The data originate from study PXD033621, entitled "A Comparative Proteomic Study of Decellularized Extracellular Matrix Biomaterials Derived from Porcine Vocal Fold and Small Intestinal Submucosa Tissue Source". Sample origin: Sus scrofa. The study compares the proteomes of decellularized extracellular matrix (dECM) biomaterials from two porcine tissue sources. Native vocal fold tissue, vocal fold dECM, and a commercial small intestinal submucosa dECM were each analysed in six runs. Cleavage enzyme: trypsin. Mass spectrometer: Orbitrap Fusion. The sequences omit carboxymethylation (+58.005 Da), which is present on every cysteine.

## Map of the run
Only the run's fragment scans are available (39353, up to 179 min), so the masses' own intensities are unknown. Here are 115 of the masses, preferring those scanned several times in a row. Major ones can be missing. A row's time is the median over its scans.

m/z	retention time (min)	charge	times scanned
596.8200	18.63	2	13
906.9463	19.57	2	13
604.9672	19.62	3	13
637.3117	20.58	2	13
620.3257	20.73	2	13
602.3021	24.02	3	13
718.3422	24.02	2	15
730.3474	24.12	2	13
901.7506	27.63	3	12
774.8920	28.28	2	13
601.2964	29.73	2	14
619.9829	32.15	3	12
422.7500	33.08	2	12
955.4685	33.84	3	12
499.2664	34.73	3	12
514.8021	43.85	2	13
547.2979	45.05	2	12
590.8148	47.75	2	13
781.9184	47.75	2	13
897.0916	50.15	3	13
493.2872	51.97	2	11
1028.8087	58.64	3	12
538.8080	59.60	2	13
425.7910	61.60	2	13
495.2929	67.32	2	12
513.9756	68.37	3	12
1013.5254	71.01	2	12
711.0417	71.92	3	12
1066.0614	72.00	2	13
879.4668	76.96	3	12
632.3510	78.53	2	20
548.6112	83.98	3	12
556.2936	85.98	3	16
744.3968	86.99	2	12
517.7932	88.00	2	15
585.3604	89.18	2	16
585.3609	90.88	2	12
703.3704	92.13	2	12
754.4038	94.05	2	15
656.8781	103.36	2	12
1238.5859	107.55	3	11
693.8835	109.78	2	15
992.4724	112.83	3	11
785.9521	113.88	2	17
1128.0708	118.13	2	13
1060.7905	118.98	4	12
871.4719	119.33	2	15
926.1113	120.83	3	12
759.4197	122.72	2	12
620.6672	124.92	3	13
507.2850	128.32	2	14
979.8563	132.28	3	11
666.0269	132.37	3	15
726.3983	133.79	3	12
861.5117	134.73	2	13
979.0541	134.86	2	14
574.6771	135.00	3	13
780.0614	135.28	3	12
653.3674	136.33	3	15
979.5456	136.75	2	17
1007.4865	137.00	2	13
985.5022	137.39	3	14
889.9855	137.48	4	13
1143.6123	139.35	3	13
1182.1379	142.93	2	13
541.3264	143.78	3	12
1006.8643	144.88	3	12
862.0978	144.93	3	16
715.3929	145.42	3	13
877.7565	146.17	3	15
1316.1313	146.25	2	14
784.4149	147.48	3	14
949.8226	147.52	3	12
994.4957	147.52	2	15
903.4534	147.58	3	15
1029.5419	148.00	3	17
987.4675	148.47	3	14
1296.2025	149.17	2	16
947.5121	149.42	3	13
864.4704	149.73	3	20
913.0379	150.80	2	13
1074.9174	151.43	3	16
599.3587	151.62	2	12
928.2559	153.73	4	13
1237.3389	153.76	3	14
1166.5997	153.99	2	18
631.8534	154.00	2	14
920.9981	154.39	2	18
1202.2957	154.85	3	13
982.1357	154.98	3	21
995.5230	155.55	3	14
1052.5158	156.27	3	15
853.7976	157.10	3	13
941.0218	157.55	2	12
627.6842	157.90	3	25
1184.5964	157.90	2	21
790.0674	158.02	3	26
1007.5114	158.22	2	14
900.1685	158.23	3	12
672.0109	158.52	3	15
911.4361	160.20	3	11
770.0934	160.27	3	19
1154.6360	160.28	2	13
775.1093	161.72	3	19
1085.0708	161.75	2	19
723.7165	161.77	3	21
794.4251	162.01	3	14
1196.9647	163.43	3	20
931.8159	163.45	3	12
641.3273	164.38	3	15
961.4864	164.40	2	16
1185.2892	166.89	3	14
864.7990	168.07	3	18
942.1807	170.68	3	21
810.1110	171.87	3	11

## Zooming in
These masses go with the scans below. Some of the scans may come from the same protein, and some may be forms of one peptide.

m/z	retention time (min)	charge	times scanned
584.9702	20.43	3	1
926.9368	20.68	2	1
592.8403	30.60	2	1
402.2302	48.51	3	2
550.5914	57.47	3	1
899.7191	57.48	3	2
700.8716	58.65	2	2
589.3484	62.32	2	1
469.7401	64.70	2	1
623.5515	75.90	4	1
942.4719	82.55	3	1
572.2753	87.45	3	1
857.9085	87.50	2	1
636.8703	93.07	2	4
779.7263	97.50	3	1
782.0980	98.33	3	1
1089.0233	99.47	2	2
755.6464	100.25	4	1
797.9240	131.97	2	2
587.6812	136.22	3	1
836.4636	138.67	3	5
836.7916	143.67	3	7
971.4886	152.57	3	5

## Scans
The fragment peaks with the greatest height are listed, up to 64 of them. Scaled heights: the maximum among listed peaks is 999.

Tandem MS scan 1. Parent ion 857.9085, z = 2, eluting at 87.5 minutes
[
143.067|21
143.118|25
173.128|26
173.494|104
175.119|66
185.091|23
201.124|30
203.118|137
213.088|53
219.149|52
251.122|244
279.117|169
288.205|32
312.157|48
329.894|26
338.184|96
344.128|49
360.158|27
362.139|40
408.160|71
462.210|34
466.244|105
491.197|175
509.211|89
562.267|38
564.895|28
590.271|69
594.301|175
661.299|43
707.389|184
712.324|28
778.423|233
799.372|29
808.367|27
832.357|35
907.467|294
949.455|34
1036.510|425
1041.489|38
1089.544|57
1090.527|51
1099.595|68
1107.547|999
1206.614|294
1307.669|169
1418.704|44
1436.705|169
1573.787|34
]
Explained peaks:
175.12: y1
338.18: y2
466.24: y3
594.30: y4
707.39: y5
778.42: y6
907.47: y7
1036.51: y8
1107.55: y9
1206.61: y10
1307.67: y11
1436.71: y12
279.12: b2
408.16: b3
509.21: b4
1089.54: y9-H2O
1090.53: y9-NH3
1418.70: y12-H2O
491.20: b4-H2O
590.27: b5-H2O
661.30: b6-H2O
251.12: a2
173.13: int(TV-CO)
201.12: int(TV)
344.13: int(MET-H2O)
362.14: int(MET)
Peptide: FMETVAEEALQQYR
Certainty: almost certain
Alternative assignments: nothing close

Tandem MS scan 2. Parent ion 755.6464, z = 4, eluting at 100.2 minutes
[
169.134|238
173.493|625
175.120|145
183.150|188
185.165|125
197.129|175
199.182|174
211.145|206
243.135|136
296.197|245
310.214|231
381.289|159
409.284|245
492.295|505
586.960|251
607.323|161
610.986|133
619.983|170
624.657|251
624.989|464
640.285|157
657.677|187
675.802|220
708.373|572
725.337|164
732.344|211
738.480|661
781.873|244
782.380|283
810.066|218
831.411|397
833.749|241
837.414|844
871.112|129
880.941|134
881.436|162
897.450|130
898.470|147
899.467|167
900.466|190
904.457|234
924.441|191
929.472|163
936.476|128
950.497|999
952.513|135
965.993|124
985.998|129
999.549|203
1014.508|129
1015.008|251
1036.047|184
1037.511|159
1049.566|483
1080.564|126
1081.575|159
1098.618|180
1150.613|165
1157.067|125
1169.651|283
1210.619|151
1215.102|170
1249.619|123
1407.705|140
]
Explained peaks:
175.12: y1
492.30: y4
607.32: y5
708.37: y6
837.41: y7
950.50: y8
1049.57: y9
1407.71: y13
1014.51: y18 2+
1249.62: y23 2+
871.11: y24 3+
211.15: b2
310.21: b3
409.28: b4
936.48: b18 2+
624.66: b18 3+
657.68: b19 3+
183.15: a2
381.29: a4
296.20: int(PVV)
624.99: b18 3+ isotope
1015.01: y18 2+ isotope
Peptide: LPVVLAN[Deamidated]GQVHAFQHGSDVVIETDFGLR
Certainty: more likely than not
Alternative assignments: LPVVLANGQ[Deamidated]VHAFQHGSDVVIETDFGLR - less likely; LPVVLANGQVHAFQ[Deamidated]HGSDVVIETDFGLR - less likely
Too few site-determining ions to place the modification firmly.

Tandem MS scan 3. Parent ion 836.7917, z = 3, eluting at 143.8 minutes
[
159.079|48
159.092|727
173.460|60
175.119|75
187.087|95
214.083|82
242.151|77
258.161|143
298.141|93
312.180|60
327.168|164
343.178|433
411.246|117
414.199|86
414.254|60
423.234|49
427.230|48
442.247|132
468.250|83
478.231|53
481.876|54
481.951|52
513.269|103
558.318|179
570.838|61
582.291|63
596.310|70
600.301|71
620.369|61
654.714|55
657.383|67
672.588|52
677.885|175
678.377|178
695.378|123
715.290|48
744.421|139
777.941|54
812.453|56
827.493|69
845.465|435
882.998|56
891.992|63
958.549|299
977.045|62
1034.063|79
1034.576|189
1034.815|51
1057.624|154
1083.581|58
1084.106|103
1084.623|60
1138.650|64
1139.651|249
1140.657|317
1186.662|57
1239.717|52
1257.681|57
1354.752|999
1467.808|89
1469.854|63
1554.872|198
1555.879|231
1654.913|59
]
Explained peaks:
175.12: y1
312.18: y2
411.25: y3
558.32: y4
657.38: y5
744.42: y6
845.47: y7
423.23: y7 2+
958.55: y8
1057.62: y9
1186.66: y10
1257.68: y11
1354.75: y12
677.89: y12 2+
1554.87: y14
777.94: y14 2+
891.99: y16 2+
977.05: y18 2+
1034.06: y19 2+
343.18: b3
442.25: b4
883.00: y16-H2O 2+
414.25: a4
298.14: int(PAE)
414.20: int(NGLQ[Deamidated])
159.09: imm(W)
1555.88: y14 isotope
Peptide: GVWVNGLQ[Deamidated]VSLPAEVLTSVFVHR
Certainty: highly likely
Alternative assignments: GVWVN[Deamidated]GLQVSLPAEVLTSVFVHR - less likely
Too few site-determining ions to place the modification firmly.

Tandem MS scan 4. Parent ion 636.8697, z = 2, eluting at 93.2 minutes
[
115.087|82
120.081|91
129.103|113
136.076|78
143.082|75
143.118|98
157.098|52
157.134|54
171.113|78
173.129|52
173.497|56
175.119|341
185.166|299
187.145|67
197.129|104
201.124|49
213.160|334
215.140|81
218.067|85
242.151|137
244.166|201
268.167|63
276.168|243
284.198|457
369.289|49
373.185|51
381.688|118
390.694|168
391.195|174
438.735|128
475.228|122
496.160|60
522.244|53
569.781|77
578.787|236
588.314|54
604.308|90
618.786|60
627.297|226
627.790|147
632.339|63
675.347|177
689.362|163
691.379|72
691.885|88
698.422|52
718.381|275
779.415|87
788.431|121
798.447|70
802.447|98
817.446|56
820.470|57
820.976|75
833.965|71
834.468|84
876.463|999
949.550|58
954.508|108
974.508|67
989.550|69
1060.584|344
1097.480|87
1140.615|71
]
Explained peaks:
175.12: y1
276.17: y2
391.20: y3
632.34: y5
779.42: y6
876.46: y7
438.74: y7 2+
989.55: y8
1060.58: y9
213.16: b2
284.20: b3
373.19: y3-H2O
185.17: a2
143.12: int(VA-CO)
171.11: int(VA)
120.08: imm(F)
Peptide: LVALPFQLDTR
Certainty: almost certain
Alternative assignments: nothing close
Another precursor seems to contribute: AAVATLLQSVHVPEFTPK (3+), giving b2 143.08, b3 242.15, y2 244.17, y6 718.38, y7 817.45, y8 954.51, y10 1140.62

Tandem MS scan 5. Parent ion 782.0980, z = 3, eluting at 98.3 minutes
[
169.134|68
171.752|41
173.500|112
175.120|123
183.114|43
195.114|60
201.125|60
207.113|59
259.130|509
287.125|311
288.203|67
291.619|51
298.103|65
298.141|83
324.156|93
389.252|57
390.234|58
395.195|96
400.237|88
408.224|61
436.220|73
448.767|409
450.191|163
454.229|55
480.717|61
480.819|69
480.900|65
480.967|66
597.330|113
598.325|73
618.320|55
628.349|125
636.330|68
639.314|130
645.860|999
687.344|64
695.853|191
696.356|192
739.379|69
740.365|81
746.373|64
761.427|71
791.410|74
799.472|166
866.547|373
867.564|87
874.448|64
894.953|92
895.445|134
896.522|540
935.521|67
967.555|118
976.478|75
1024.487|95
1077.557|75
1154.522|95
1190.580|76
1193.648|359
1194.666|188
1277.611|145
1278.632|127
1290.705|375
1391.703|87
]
Explained peaks:
175.12: y1
288.20: y2
389.25: y3
799.47: y7
400.24: y7 2+
896.52: y8
448.77: y8 2+
967.56: y9
1193.65: y11
597.33: y11 2+
1290.71: y12
645.86: y12 2+
454.23: b5
436.22: b5-H2O
636.33: b7-H2O
935.52: b10-H2O
183.11: int(SI-H2O)
195.11: int(PP)
201.13: int(SI)
298.14: int(PEA)
324.16: int(PPE)
395.20: int(PPEA)
Peptide: EGAPVSIVVTTPPEAPPALETLR
Certainty: highly likely
Alternative assignments: nothing close

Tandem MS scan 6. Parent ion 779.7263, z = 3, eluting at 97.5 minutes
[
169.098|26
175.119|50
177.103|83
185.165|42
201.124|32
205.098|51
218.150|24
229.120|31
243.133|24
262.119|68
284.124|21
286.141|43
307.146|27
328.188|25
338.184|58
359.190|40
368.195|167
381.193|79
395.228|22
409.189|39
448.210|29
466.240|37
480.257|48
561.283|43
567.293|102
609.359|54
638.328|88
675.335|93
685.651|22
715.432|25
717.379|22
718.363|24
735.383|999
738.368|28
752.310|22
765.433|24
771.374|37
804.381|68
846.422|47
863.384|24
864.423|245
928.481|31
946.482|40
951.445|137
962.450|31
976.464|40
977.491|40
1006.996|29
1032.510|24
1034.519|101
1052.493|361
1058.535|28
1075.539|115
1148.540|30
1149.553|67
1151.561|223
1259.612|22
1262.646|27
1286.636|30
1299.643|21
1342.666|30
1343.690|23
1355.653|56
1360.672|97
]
Explained peaks:
175.12: y1
338.18: y2
466.24: y3
567.29: y4
638.33: y5
735.38: y6
368.20: y6 2+
864.42: y7
977.49: y8
1034.52: y9
1149.55: y10
1262.65: y11
609.36: b6
946.48: b9
1075.54: b10
1360.67: b13
717.38: y6-H2O
718.36: y6-NH3
359.19: y6-H2O 2+
846.42: y7-H2O
480.26: y8-H2O 2+
928.48: b9-H2O
1342.67: b13-H2O
185.17: a2
169.10: int(PA)
201.12: int(LS)
229.12: int(LD)
243.13: int(EL)
284.12: int(GPE)
286.14: int(LDG)
Peptide: VLGPELSSYELDGLEPATQYR
Certainty: almost certain
Alternative assignments: nothing close

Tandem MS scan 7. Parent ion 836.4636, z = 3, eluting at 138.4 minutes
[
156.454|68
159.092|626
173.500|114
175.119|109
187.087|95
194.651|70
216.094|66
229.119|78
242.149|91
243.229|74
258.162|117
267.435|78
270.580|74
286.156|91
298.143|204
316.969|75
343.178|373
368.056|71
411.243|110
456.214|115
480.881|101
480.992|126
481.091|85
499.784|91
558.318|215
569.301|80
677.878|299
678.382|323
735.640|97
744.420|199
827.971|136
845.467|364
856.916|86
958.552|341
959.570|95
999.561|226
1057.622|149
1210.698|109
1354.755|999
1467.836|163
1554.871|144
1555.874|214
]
Relative to scan 3, the neutral mass is about 0.98 Da lighter. Recurring here: scan 3's y4, y6, y7, y8, y9, y12, y12 2+ and y14.
Explained peaks:
175.12: y1
558.32: y4
744.42: y6
845.47: y7
958.55: y8
1057.62: y9
1354.76: y12
677.88: y12 2+
1467.84: y13
1554.87: y14
343.18: b3
229.12: int(EV)
242.15: int(LQ)
258.16: int(VW-CO)
286.16: int(VW)
298.14: int(PAE)
159.09: imm(W)
678.38: y12 2+ isotope
1555.87: y14 isotope
Peptide: GVWVNGLQVSLPAEVLTSVFVHR
Certainty: almost certain
Alternative assignments: nothing close

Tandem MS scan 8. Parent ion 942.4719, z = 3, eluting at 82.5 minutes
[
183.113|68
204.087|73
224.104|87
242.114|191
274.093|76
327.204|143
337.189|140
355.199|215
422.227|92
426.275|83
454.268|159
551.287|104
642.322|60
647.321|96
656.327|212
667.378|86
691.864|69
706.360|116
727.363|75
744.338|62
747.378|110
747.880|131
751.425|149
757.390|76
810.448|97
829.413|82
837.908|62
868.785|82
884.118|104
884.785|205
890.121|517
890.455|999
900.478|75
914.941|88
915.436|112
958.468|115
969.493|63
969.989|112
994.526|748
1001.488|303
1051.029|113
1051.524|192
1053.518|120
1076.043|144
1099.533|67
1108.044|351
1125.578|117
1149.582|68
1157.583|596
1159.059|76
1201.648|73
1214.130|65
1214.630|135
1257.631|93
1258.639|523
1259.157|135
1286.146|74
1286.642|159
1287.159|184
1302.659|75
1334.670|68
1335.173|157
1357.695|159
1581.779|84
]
Explained peaks: none
Peptide: no peptide assigned

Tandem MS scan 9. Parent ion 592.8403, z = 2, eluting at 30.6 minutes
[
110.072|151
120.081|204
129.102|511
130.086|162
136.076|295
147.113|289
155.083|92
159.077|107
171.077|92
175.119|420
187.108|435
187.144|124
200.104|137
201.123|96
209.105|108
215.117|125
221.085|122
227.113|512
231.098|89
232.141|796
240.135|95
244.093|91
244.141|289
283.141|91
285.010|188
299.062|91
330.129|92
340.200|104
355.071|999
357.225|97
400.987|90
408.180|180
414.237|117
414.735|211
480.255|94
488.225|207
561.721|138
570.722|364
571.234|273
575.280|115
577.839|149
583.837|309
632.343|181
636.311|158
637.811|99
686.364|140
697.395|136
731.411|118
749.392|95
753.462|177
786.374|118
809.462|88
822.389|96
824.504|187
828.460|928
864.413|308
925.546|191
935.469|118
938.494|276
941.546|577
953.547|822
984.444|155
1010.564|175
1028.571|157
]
Explained peaks:
175.12: y1
232.14: y2
632.34: y6
731.41: y7
828.46: y8
414.74: y8 2+
941.55: y9
244.14: b2
357.23: b3
753.46: b7
824.50: b8
953.55: b9
1010.56: b10
215.12: y2-NH3
227.11: b2-NH3
340.20: b3-NH3
925.55: a9
583.84: parent-H2O 2+
187.11: int(VS)
201.12: int(SL)
Peptide: SRLPVSLAEGR
Certainty: almost certain
Alternative assignments: nothing close

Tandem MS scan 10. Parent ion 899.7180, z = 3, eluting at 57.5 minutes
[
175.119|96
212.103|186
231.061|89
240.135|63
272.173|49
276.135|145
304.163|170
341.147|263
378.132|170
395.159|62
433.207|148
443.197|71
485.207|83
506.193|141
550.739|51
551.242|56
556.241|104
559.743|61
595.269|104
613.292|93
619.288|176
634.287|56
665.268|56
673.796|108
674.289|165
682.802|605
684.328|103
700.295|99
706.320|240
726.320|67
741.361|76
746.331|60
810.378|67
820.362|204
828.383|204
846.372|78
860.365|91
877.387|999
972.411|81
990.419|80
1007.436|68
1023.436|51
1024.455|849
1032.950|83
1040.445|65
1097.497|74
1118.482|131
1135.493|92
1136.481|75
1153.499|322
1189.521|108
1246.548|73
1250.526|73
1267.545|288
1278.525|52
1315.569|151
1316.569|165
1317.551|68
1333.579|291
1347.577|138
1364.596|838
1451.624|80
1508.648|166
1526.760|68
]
Explained peaks:
175.12: y1
304.16: y2
433.21: y3
619.29: y4
706.32: y5
820.36: y6
877.39: y7
1024.46: y8
1153.50: y9
1267.55: y10
1364.60: y11
682.80: y11 2+
1451.62: y12
726.32: y12 2+
1508.65: y13
231.06: b2
378.13: b3
506.19: b4
634.29: b5
846.37: b7
990.42: b9
1118.48: b10
559.74: b10 2+
1189.52: b11
595.27: b11 2+
1246.55: b12
1333.58: b13
860.37: y7-NH3
1007.44: y8-NH3
1135.49: y9-H2O
1136.48: y9-NH3
1250.53: y10-NH3
1347.58: y11-NH3
673.80: y11-H2O 2+
674.29: y11-NH3 2+
1023.44: y19-H2O 2+
443.20: b8-H2O 2+
972.41: b9-H2O
550.74: b10-H2O 2+
1315.57: b13-H2O
212.10: int(PN)
276.14: int(FQ)
341.15: int(PNE)
556.24: int(PDGSQA)
551.24: b10-H2O 2+ isotope
1316.57: b13-H2O isotope
Peptide: DDFQKPDGSQAGSPNEFGNSWEER
Certainty: almost certain
Alternative assignments: nothing close

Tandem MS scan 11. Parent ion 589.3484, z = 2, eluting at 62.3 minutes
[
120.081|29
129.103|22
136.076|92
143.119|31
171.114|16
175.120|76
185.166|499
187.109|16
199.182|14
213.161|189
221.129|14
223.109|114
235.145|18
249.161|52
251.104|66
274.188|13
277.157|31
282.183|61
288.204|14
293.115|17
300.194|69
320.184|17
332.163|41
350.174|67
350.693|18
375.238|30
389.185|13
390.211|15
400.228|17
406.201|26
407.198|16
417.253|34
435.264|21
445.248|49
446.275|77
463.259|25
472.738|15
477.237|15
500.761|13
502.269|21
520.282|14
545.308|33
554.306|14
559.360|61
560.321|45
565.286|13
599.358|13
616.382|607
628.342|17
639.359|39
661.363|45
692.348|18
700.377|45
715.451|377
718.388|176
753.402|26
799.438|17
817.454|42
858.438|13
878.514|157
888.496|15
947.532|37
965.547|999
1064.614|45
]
Explained peaks:
175.12: y1
274.19: y2
375.24: y3
446.28: y4
559.36: y5
616.38: y6
715.45: y7
878.51: y8
965.55: y9
1064.61: y10
213.16: b2
300.19: b3
463.26: b4
599.36: y6-NH3
947.53: y9-H2O
282.18: b3-H2O
445.25: b4-H2O
185.17: a2
435.26: a4
143.12: int(GL-CO)
171.11: int(GL)
187.11: int(VS)
223.11: int(SY-CO)
251.10: int(SY)
332.16: int(VSY-H2O)
350.17: int(VSY)
407.20: int(SYVG)
136.08: imm(Y)
Peptide: LVSYVGLATVR
Certainty: almost certain
Alternative assignments: nothing close

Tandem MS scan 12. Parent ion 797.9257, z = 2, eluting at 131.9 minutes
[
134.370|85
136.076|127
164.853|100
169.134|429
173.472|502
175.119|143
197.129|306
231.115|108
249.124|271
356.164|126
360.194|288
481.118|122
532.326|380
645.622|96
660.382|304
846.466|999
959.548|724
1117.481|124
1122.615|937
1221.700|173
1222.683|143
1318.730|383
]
Explained peaks:
175.12: y1
532.33: y4
660.38: y5
846.47: y6
959.55: y7
1122.62: y8
1318.73: y10
356.16: b3-H2O
249.12: a2
169.13: int(PV-CO)
197.13: int(PV)
360.19: int(PVY)
136.08: imm(Y)
Peptide: EFPVYLWQPFLR
Certainty: almost certain
Alternative assignments: nothing close

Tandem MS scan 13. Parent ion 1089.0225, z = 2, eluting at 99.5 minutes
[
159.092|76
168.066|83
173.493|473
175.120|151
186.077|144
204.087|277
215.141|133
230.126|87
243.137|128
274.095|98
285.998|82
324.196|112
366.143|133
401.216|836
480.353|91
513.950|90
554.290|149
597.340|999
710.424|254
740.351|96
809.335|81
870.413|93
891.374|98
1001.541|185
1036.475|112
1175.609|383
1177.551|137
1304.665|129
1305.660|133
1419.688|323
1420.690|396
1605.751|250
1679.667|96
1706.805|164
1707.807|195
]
Explained peaks:
175.12: y1
401.22: y3
597.34: y5
710.42: y6
1001.54: y9
1175.61: y11
1304.67: y12
1419.69: y13
1605.75: y14
1706.81: y15
243.14: b2
324.20: b3-H2O
554.29: b5-H2O
215.14: a2
159.09: imm(W)
1305.66: y12 isotope
1420.69: y13 isotope
1707.81: y15 isotope
Peptide: EIVETWDESSGSFLPVPER
Certainty: almost certain
Alternative assignments: nothing close

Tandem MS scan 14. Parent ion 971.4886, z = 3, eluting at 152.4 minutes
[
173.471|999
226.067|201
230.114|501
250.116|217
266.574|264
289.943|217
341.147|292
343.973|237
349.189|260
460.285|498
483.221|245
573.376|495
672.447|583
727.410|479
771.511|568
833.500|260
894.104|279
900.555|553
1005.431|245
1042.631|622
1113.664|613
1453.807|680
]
Explained peaks:
460.29: y4
573.38: y5
672.45: y6
771.51: y7
900.56: y8
1042.63: y10
1113.66: y11
1453.81: y14
727.41: y14 2+
230.11: b3
341.15: int(PNE)
483.22: int(PNEAA)
Peptide: SAAFPCISTGVFGYPNEAAAEVVLTALR
Certainty: highly likely
Alternative assignments: nothing close

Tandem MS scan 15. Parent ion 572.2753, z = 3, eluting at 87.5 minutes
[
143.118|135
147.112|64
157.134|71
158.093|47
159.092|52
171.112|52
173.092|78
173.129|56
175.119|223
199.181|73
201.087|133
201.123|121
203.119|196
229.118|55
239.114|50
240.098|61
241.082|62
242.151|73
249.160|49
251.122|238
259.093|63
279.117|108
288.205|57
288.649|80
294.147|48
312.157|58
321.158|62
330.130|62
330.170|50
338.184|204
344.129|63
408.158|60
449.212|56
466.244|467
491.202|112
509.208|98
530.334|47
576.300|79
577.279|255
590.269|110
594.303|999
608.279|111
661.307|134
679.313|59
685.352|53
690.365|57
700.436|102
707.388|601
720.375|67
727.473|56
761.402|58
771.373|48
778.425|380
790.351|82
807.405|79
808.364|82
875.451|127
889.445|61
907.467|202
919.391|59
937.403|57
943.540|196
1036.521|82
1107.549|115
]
Same neutral mass as scan 1, at another charge and at about the same time. Recurring here: that scan's y2, y3, y4, y5, y6, y7, y8 and y9.
Explained peaks:
175.12: y1
338.18: y2
466.24: y3
594.30: y4
707.39: y5
778.43: y6
907.47: y7
1036.52: y8
1107.55: y9
279.12: b2
408.16: b3
509.21: b4
608.28: b5
679.31: b6
808.36: b7
937.40: b8
158.09: y1-NH3
321.16: y2-NH3
449.21: y3-NH3
577.28: y4-NH3
690.37: y5-NH3
761.40: y6-NH3
491.20: b4-H2O
590.27: b5-H2O
661.31: b6-H2O
790.35: b7-H2O
919.39: b8-H2O
251.12: a2
143.12: int(VA-CO)
171.11: int(VA)
173.09: int(AE-CO)
173.13: int(TV-CO)
201.09: int(AE)
201.12: int(TV)
241.08: int(EE-H2O)
242.15: int(LQ)
259.09: int(EE)
312.16: int(ETV-H2O)
330.13: int(AEE)
330.17: int(ETV)
Peptide: FMETVAEEALQQYR
Certainty: almost certain
Alternative assignments: nothing close

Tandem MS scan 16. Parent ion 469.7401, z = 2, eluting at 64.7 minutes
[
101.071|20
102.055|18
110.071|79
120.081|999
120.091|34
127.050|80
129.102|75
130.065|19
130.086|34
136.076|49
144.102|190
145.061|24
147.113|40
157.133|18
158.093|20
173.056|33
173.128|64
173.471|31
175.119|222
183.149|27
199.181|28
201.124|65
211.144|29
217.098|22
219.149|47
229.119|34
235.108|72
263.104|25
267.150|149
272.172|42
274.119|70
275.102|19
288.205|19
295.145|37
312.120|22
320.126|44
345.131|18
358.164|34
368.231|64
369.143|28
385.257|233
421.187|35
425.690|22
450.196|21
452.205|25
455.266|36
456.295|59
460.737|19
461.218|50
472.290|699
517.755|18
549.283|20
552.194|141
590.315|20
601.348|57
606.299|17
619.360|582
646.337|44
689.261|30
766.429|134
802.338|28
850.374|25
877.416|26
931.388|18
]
Explained peaks:
175.12: y1
288.21: y2
385.26: y3
472.29: y4
619.36: y5
766.43: y6
173.06: b2
320.13: b3
158.09: y1-NH3
368.23: y3-NH3
455.27: y4-NH3
601.35: y5-H2O
145.06: a2
460.74: parent-H2O 2+
183.15: int(PI-CO)
211.14: int(PI)
217.10: int(FS-H2O)
235.11: int(FS)
263.10: int(DF)
267.15: int(FF-CO)
295.15: int(FF)
120.08: imm(F)
Peptide: GDFFSPIR
Certainty: almost certain
Alternative assignments: nothing close

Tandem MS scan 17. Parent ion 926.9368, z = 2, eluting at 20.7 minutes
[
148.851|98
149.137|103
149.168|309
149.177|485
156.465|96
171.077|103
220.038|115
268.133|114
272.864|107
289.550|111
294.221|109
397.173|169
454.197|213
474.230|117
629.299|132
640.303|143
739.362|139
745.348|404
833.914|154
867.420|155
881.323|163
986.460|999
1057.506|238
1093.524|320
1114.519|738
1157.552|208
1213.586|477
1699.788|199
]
Explained peaks:
474.23: y4
745.35: y7
986.46: y10
1057.51: y11
1114.52: y12
1213.59: y13
268.13: b3
454.20: b5
640.30: b7
739.36: b8
867.42: b10
171.08: int(P[Oxidation]G)
397.17: int(PP[Oxidation]GE)
Peptide: GPP[Oxidation]GESVVGAP[Oxidation]GAP[Oxidation]GTP[Oxidation]GER
Certainty: less likely
Alternative assignments: GP[Oxidation]PGESVVGAP[Oxidation]GAP[Oxidation]GTP[Oxidation]GER - less likely
Too few site-determining ions to place the modification firmly.

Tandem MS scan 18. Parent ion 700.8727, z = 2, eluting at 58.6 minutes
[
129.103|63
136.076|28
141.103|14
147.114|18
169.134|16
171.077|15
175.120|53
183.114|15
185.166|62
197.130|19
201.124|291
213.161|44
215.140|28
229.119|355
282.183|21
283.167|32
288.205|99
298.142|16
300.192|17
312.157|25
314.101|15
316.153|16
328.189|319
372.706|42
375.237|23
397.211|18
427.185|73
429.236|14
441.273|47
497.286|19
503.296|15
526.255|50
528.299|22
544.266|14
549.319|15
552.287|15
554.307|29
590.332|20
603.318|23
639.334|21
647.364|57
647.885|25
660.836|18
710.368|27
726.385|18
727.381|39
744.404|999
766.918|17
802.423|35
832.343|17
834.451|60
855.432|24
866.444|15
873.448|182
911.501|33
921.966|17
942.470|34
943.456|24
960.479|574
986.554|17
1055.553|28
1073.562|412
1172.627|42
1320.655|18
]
Explained peaks:
175.12: y1
288.21: y2
375.24: y3
503.30: y4
590.33: y5
744.40: y7
372.71: y7 2+
873.45: y8
960.48: y9
1073.56: y10
1172.63: y11
229.12: b2
328.19: b3
441.27: b4
726.39: y7-H2O
727.38: y7-NH3
855.43: y8-H2O
942.47: y9-H2O
943.46: y9-NH3
1055.55: y10-H2O
639.33: b6-H2O
201.12: a2
300.19: a3
185.17: int(LV-CO)
213.16: int(LV)
429.24: int(VLSE)
Peptide: DLVLSEPGSQSLR
Certainty: almost certain
Alternative assignments: nothing close

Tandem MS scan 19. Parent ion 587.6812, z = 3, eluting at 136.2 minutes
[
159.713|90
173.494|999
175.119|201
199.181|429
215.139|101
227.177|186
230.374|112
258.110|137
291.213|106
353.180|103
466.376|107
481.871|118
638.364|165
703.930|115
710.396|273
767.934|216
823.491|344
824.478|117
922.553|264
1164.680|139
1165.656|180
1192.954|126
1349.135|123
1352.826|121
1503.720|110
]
Explained peaks:
175.12: y1
710.40: y6
823.49: y7
922.55: y8
1164.68: y10
767.93: y13 2+
824.48: y14 2+
227.18: b2
638.36: y11-NH3 2+
199.18: a2
258.11: int(QE)
Peptide: LLELQELVLHLVGER
Certainty: almost certain
Alternative assignments: nothing close

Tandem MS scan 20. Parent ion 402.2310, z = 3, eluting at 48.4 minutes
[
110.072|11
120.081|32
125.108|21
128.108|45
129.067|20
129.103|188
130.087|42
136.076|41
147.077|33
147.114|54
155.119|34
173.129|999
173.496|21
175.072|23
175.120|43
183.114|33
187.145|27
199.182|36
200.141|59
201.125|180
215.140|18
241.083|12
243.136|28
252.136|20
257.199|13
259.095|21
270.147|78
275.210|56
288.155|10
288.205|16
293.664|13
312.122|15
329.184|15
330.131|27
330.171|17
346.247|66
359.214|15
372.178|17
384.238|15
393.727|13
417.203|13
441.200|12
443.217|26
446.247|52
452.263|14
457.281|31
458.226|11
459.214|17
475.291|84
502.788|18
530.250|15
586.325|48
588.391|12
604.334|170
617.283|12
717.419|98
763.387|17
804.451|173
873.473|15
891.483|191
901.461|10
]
Explained peaks:
147.11: y1
275.21: y2
346.25: y3
475.29: y4
604.33: y5
717.42: y6
359.21: y6 2+
804.45: y7
891.48: y8
446.25: y8 2+
502.79: y9 2+
201.13: b2
129.10: y1-H2O
130.09: y1-NH3
257.20: y2-H2O
457.28: y4-H2O
586.33: y5-H2O
293.66: y5-H2O 2+
393.73: y7-H2O 2+
873.47: y8-H2O
183.11: b2-H2O
173.13: a2
147.08: int(SS-CO)
175.07: int(SS)
200.14: int(AK)
215.14: int(LE-CO)
241.08: int(EE-H2O)
243.14: int(LE)
259.10: int(EE)
312.12: int(EEA-H2O)
329.18: int(EAK)
330.13: int(EEA)
372.18: int(LEE)
417.20: int(SSLE)
443.22: int(LEEA)
458.23: int(EEAK)
459.21: int(SLEE)
Peptide: SLLSSLEEAKK
Certainty: almost certain
Alternative assignments: nothing close

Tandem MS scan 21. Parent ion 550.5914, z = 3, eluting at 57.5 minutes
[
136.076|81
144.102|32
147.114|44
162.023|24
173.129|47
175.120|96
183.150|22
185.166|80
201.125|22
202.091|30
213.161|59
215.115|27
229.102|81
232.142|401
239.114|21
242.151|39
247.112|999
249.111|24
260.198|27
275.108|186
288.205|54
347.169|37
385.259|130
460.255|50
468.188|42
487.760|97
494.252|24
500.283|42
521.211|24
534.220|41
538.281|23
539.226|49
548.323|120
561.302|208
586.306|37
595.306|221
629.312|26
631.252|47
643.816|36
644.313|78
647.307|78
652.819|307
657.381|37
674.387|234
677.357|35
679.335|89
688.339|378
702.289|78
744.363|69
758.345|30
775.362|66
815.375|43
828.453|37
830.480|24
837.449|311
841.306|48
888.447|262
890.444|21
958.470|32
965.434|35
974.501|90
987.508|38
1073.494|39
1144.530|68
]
Explained peaks:
175.12: y1
232.14: y2
347.17: y3
460.26: y4
561.30: y5
674.39: y6
837.45: y7
487.76: y8 2+
538.28: y9 2+
595.31: y11 2+
652.82: y12 2+
688.34: y13 2+
275.11: b2
215.12: y2-NH3
643.82: y12-H2O 2+
679.34: y13-H2O 2+
247.11: a2
239.11: int(TH)
136.08: imm(Y)
Peptide: CLAN[Deamidated]GGTHYITLDGR
Certainty: almost certain
Alternative assignments: nothing close

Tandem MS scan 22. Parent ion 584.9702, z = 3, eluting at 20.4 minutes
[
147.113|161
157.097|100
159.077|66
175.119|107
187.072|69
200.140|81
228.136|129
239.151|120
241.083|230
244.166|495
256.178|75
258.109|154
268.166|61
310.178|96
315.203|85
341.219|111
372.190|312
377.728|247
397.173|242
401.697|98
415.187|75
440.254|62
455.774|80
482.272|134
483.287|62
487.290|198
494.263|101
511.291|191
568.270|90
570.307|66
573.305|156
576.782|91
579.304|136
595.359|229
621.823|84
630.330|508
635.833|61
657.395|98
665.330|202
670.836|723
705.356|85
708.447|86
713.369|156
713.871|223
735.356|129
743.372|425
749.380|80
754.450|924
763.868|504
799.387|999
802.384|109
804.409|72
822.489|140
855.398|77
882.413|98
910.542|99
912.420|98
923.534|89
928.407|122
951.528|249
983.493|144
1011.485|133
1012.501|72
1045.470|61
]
Explained peaks:
147.11: y1
310.18: y2
494.26: y4
665.33: y6
802.38: y7
401.70: y7 2+
1045.47: y9
749.38: y13 2+
256.18: b2
482.27: b4
595.36: b5
708.45: b6
822.49: b7
951.53: b8
573.31: b10 2+
630.33: b11 2+
239.15: b2-NH3
621.82: b11-NH3 2+
713.37: b13-H2O 2+
713.87: b13-NH3 2+
923.53: a8
579.30: parent-NH3 3+
341.22: int(IIN)
Peptide: VRPEIINEHGNPSYK
Certainty: almost certain
Alternative assignments: nothing close

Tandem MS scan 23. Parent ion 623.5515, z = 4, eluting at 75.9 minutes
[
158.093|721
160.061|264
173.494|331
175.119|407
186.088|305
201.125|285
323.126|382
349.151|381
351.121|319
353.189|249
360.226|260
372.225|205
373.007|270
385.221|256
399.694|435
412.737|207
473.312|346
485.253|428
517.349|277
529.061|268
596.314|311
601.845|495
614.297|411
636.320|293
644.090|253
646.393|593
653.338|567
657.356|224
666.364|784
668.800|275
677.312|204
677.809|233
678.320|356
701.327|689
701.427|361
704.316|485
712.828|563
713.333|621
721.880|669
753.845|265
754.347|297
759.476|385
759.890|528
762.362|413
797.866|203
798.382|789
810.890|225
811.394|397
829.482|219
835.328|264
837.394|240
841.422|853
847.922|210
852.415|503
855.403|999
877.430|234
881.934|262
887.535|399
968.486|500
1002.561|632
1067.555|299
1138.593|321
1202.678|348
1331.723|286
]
Explained peaks:
175.12: y1
485.25: y3
614.30: y4
701.33: y5
798.38: y6
399.69: y6 2+
855.40: y7
968.49: y8
1067.56: y9
1138.59: y10
797.87: y14 2+
385.22: b3
596.31: b5
653.34: b6
677.31: b12 2+
712.83: b13 2+
762.36: b14 2+
158.09: y1-NH3
837.39: y7-H2O
704.32: b13-NH3 2+
753.85: b14-NH3 2+
677.81: b12 2+ isotope
713.33: b13 2+ isotope
754.35: b14-NH3 2+ isotope
Peptide: LRDPNGPFSACHAVLGPSEYFR
Certainty: almost certain
Alternative assignments: nothing close

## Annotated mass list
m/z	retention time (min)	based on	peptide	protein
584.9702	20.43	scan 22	VRPEIINEHGNPSYK	TXNDC12
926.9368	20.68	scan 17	GPP[Oxidation]GESVVGAP[Oxidation]GAP[Oxidation]GTP[Oxidation]GER (only a guess)	COL7A1, if the peptide is right
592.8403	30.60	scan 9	SRLPVSLAEGR	FCGBP
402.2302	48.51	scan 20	SLLSSLEEAKK	CLU
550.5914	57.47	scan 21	CLAN[Deamidated]GGTHYITLDGR	FCGBP
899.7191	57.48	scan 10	DDFQKPDGSQAGSPNEFGNSWEER	FCGBP
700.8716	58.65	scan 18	DLVLSEPGSQSLR	COL7A1
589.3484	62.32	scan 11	LVSYVGLATVR	FCGBP
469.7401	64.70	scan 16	GDFFSPIR	COL7A1
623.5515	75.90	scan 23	LRDPNGPFSACHAVLGPSEYFR	FCGBP
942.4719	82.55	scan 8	no label	-
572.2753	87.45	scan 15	FMETVAEEALQQYR	CLU
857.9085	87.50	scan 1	FMETVAEEALQQYR	CLU
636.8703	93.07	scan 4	LVALPFQLDTR	FCGBP
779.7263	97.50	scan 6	VLGPELSSYELDGLEPATQYR	COL7A1
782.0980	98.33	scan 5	EGAPVSIVVTTPPEAPPALETLR	COL7A1
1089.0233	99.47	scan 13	EIVETWDESSGSFLPVPER	COL7A1
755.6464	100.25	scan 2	LPVVLAN[Deamidated]GQVHAFQHGSDVVIETDFGLR (site uncertain)	FCGBP
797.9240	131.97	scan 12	EFPVYLWQPFLR	Niban 1/2/3 domain-containing protein (A0A8D0MTK6)
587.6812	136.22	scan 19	LLELQELVLHLVGER	Golgin subfamily A conserved domain-containing protein (A0A8D2A4B4)
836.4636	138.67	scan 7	GVWVNGLQVSLPAEVLTSVFVHR	FCGBP
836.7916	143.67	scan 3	GVWVNGLQ[Deamidated]VSLPAEVLTSVFVHR (site uncertain)	FCGBP
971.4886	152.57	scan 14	SAAFPCISTGVFGYPNEAAAEVVLTALR	MACROD1

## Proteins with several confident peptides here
- Scans 1, 15 and 20: 2 peptides of Clusterin (CLU, Q29549). These scans cover residues 69-79 and 427-440 of its 446 residues.
- Scans 2, 3, 4, 7, 9, 10, 11, 21 and 23: 8 peptides of Fc gamma binding protein (FCGBP, A0A8D1ZJ65). These scans cover residues 81-91, 114-124, 895-922, 956-979, 1713-1723, 2010-2024, 2207-2228 and 2464-2486 of its 2559 residues.
- Scans 5, 6, 13, 16 and 18: 5 peptides of Collagen alpha-1(VII) chain (COL7A1, F1SKM1). These scans cover residues 237-249, 852-874, 911-931, 1171-1178 and 1954-1972 of its 2938 residues. Scan 17 may belong here too.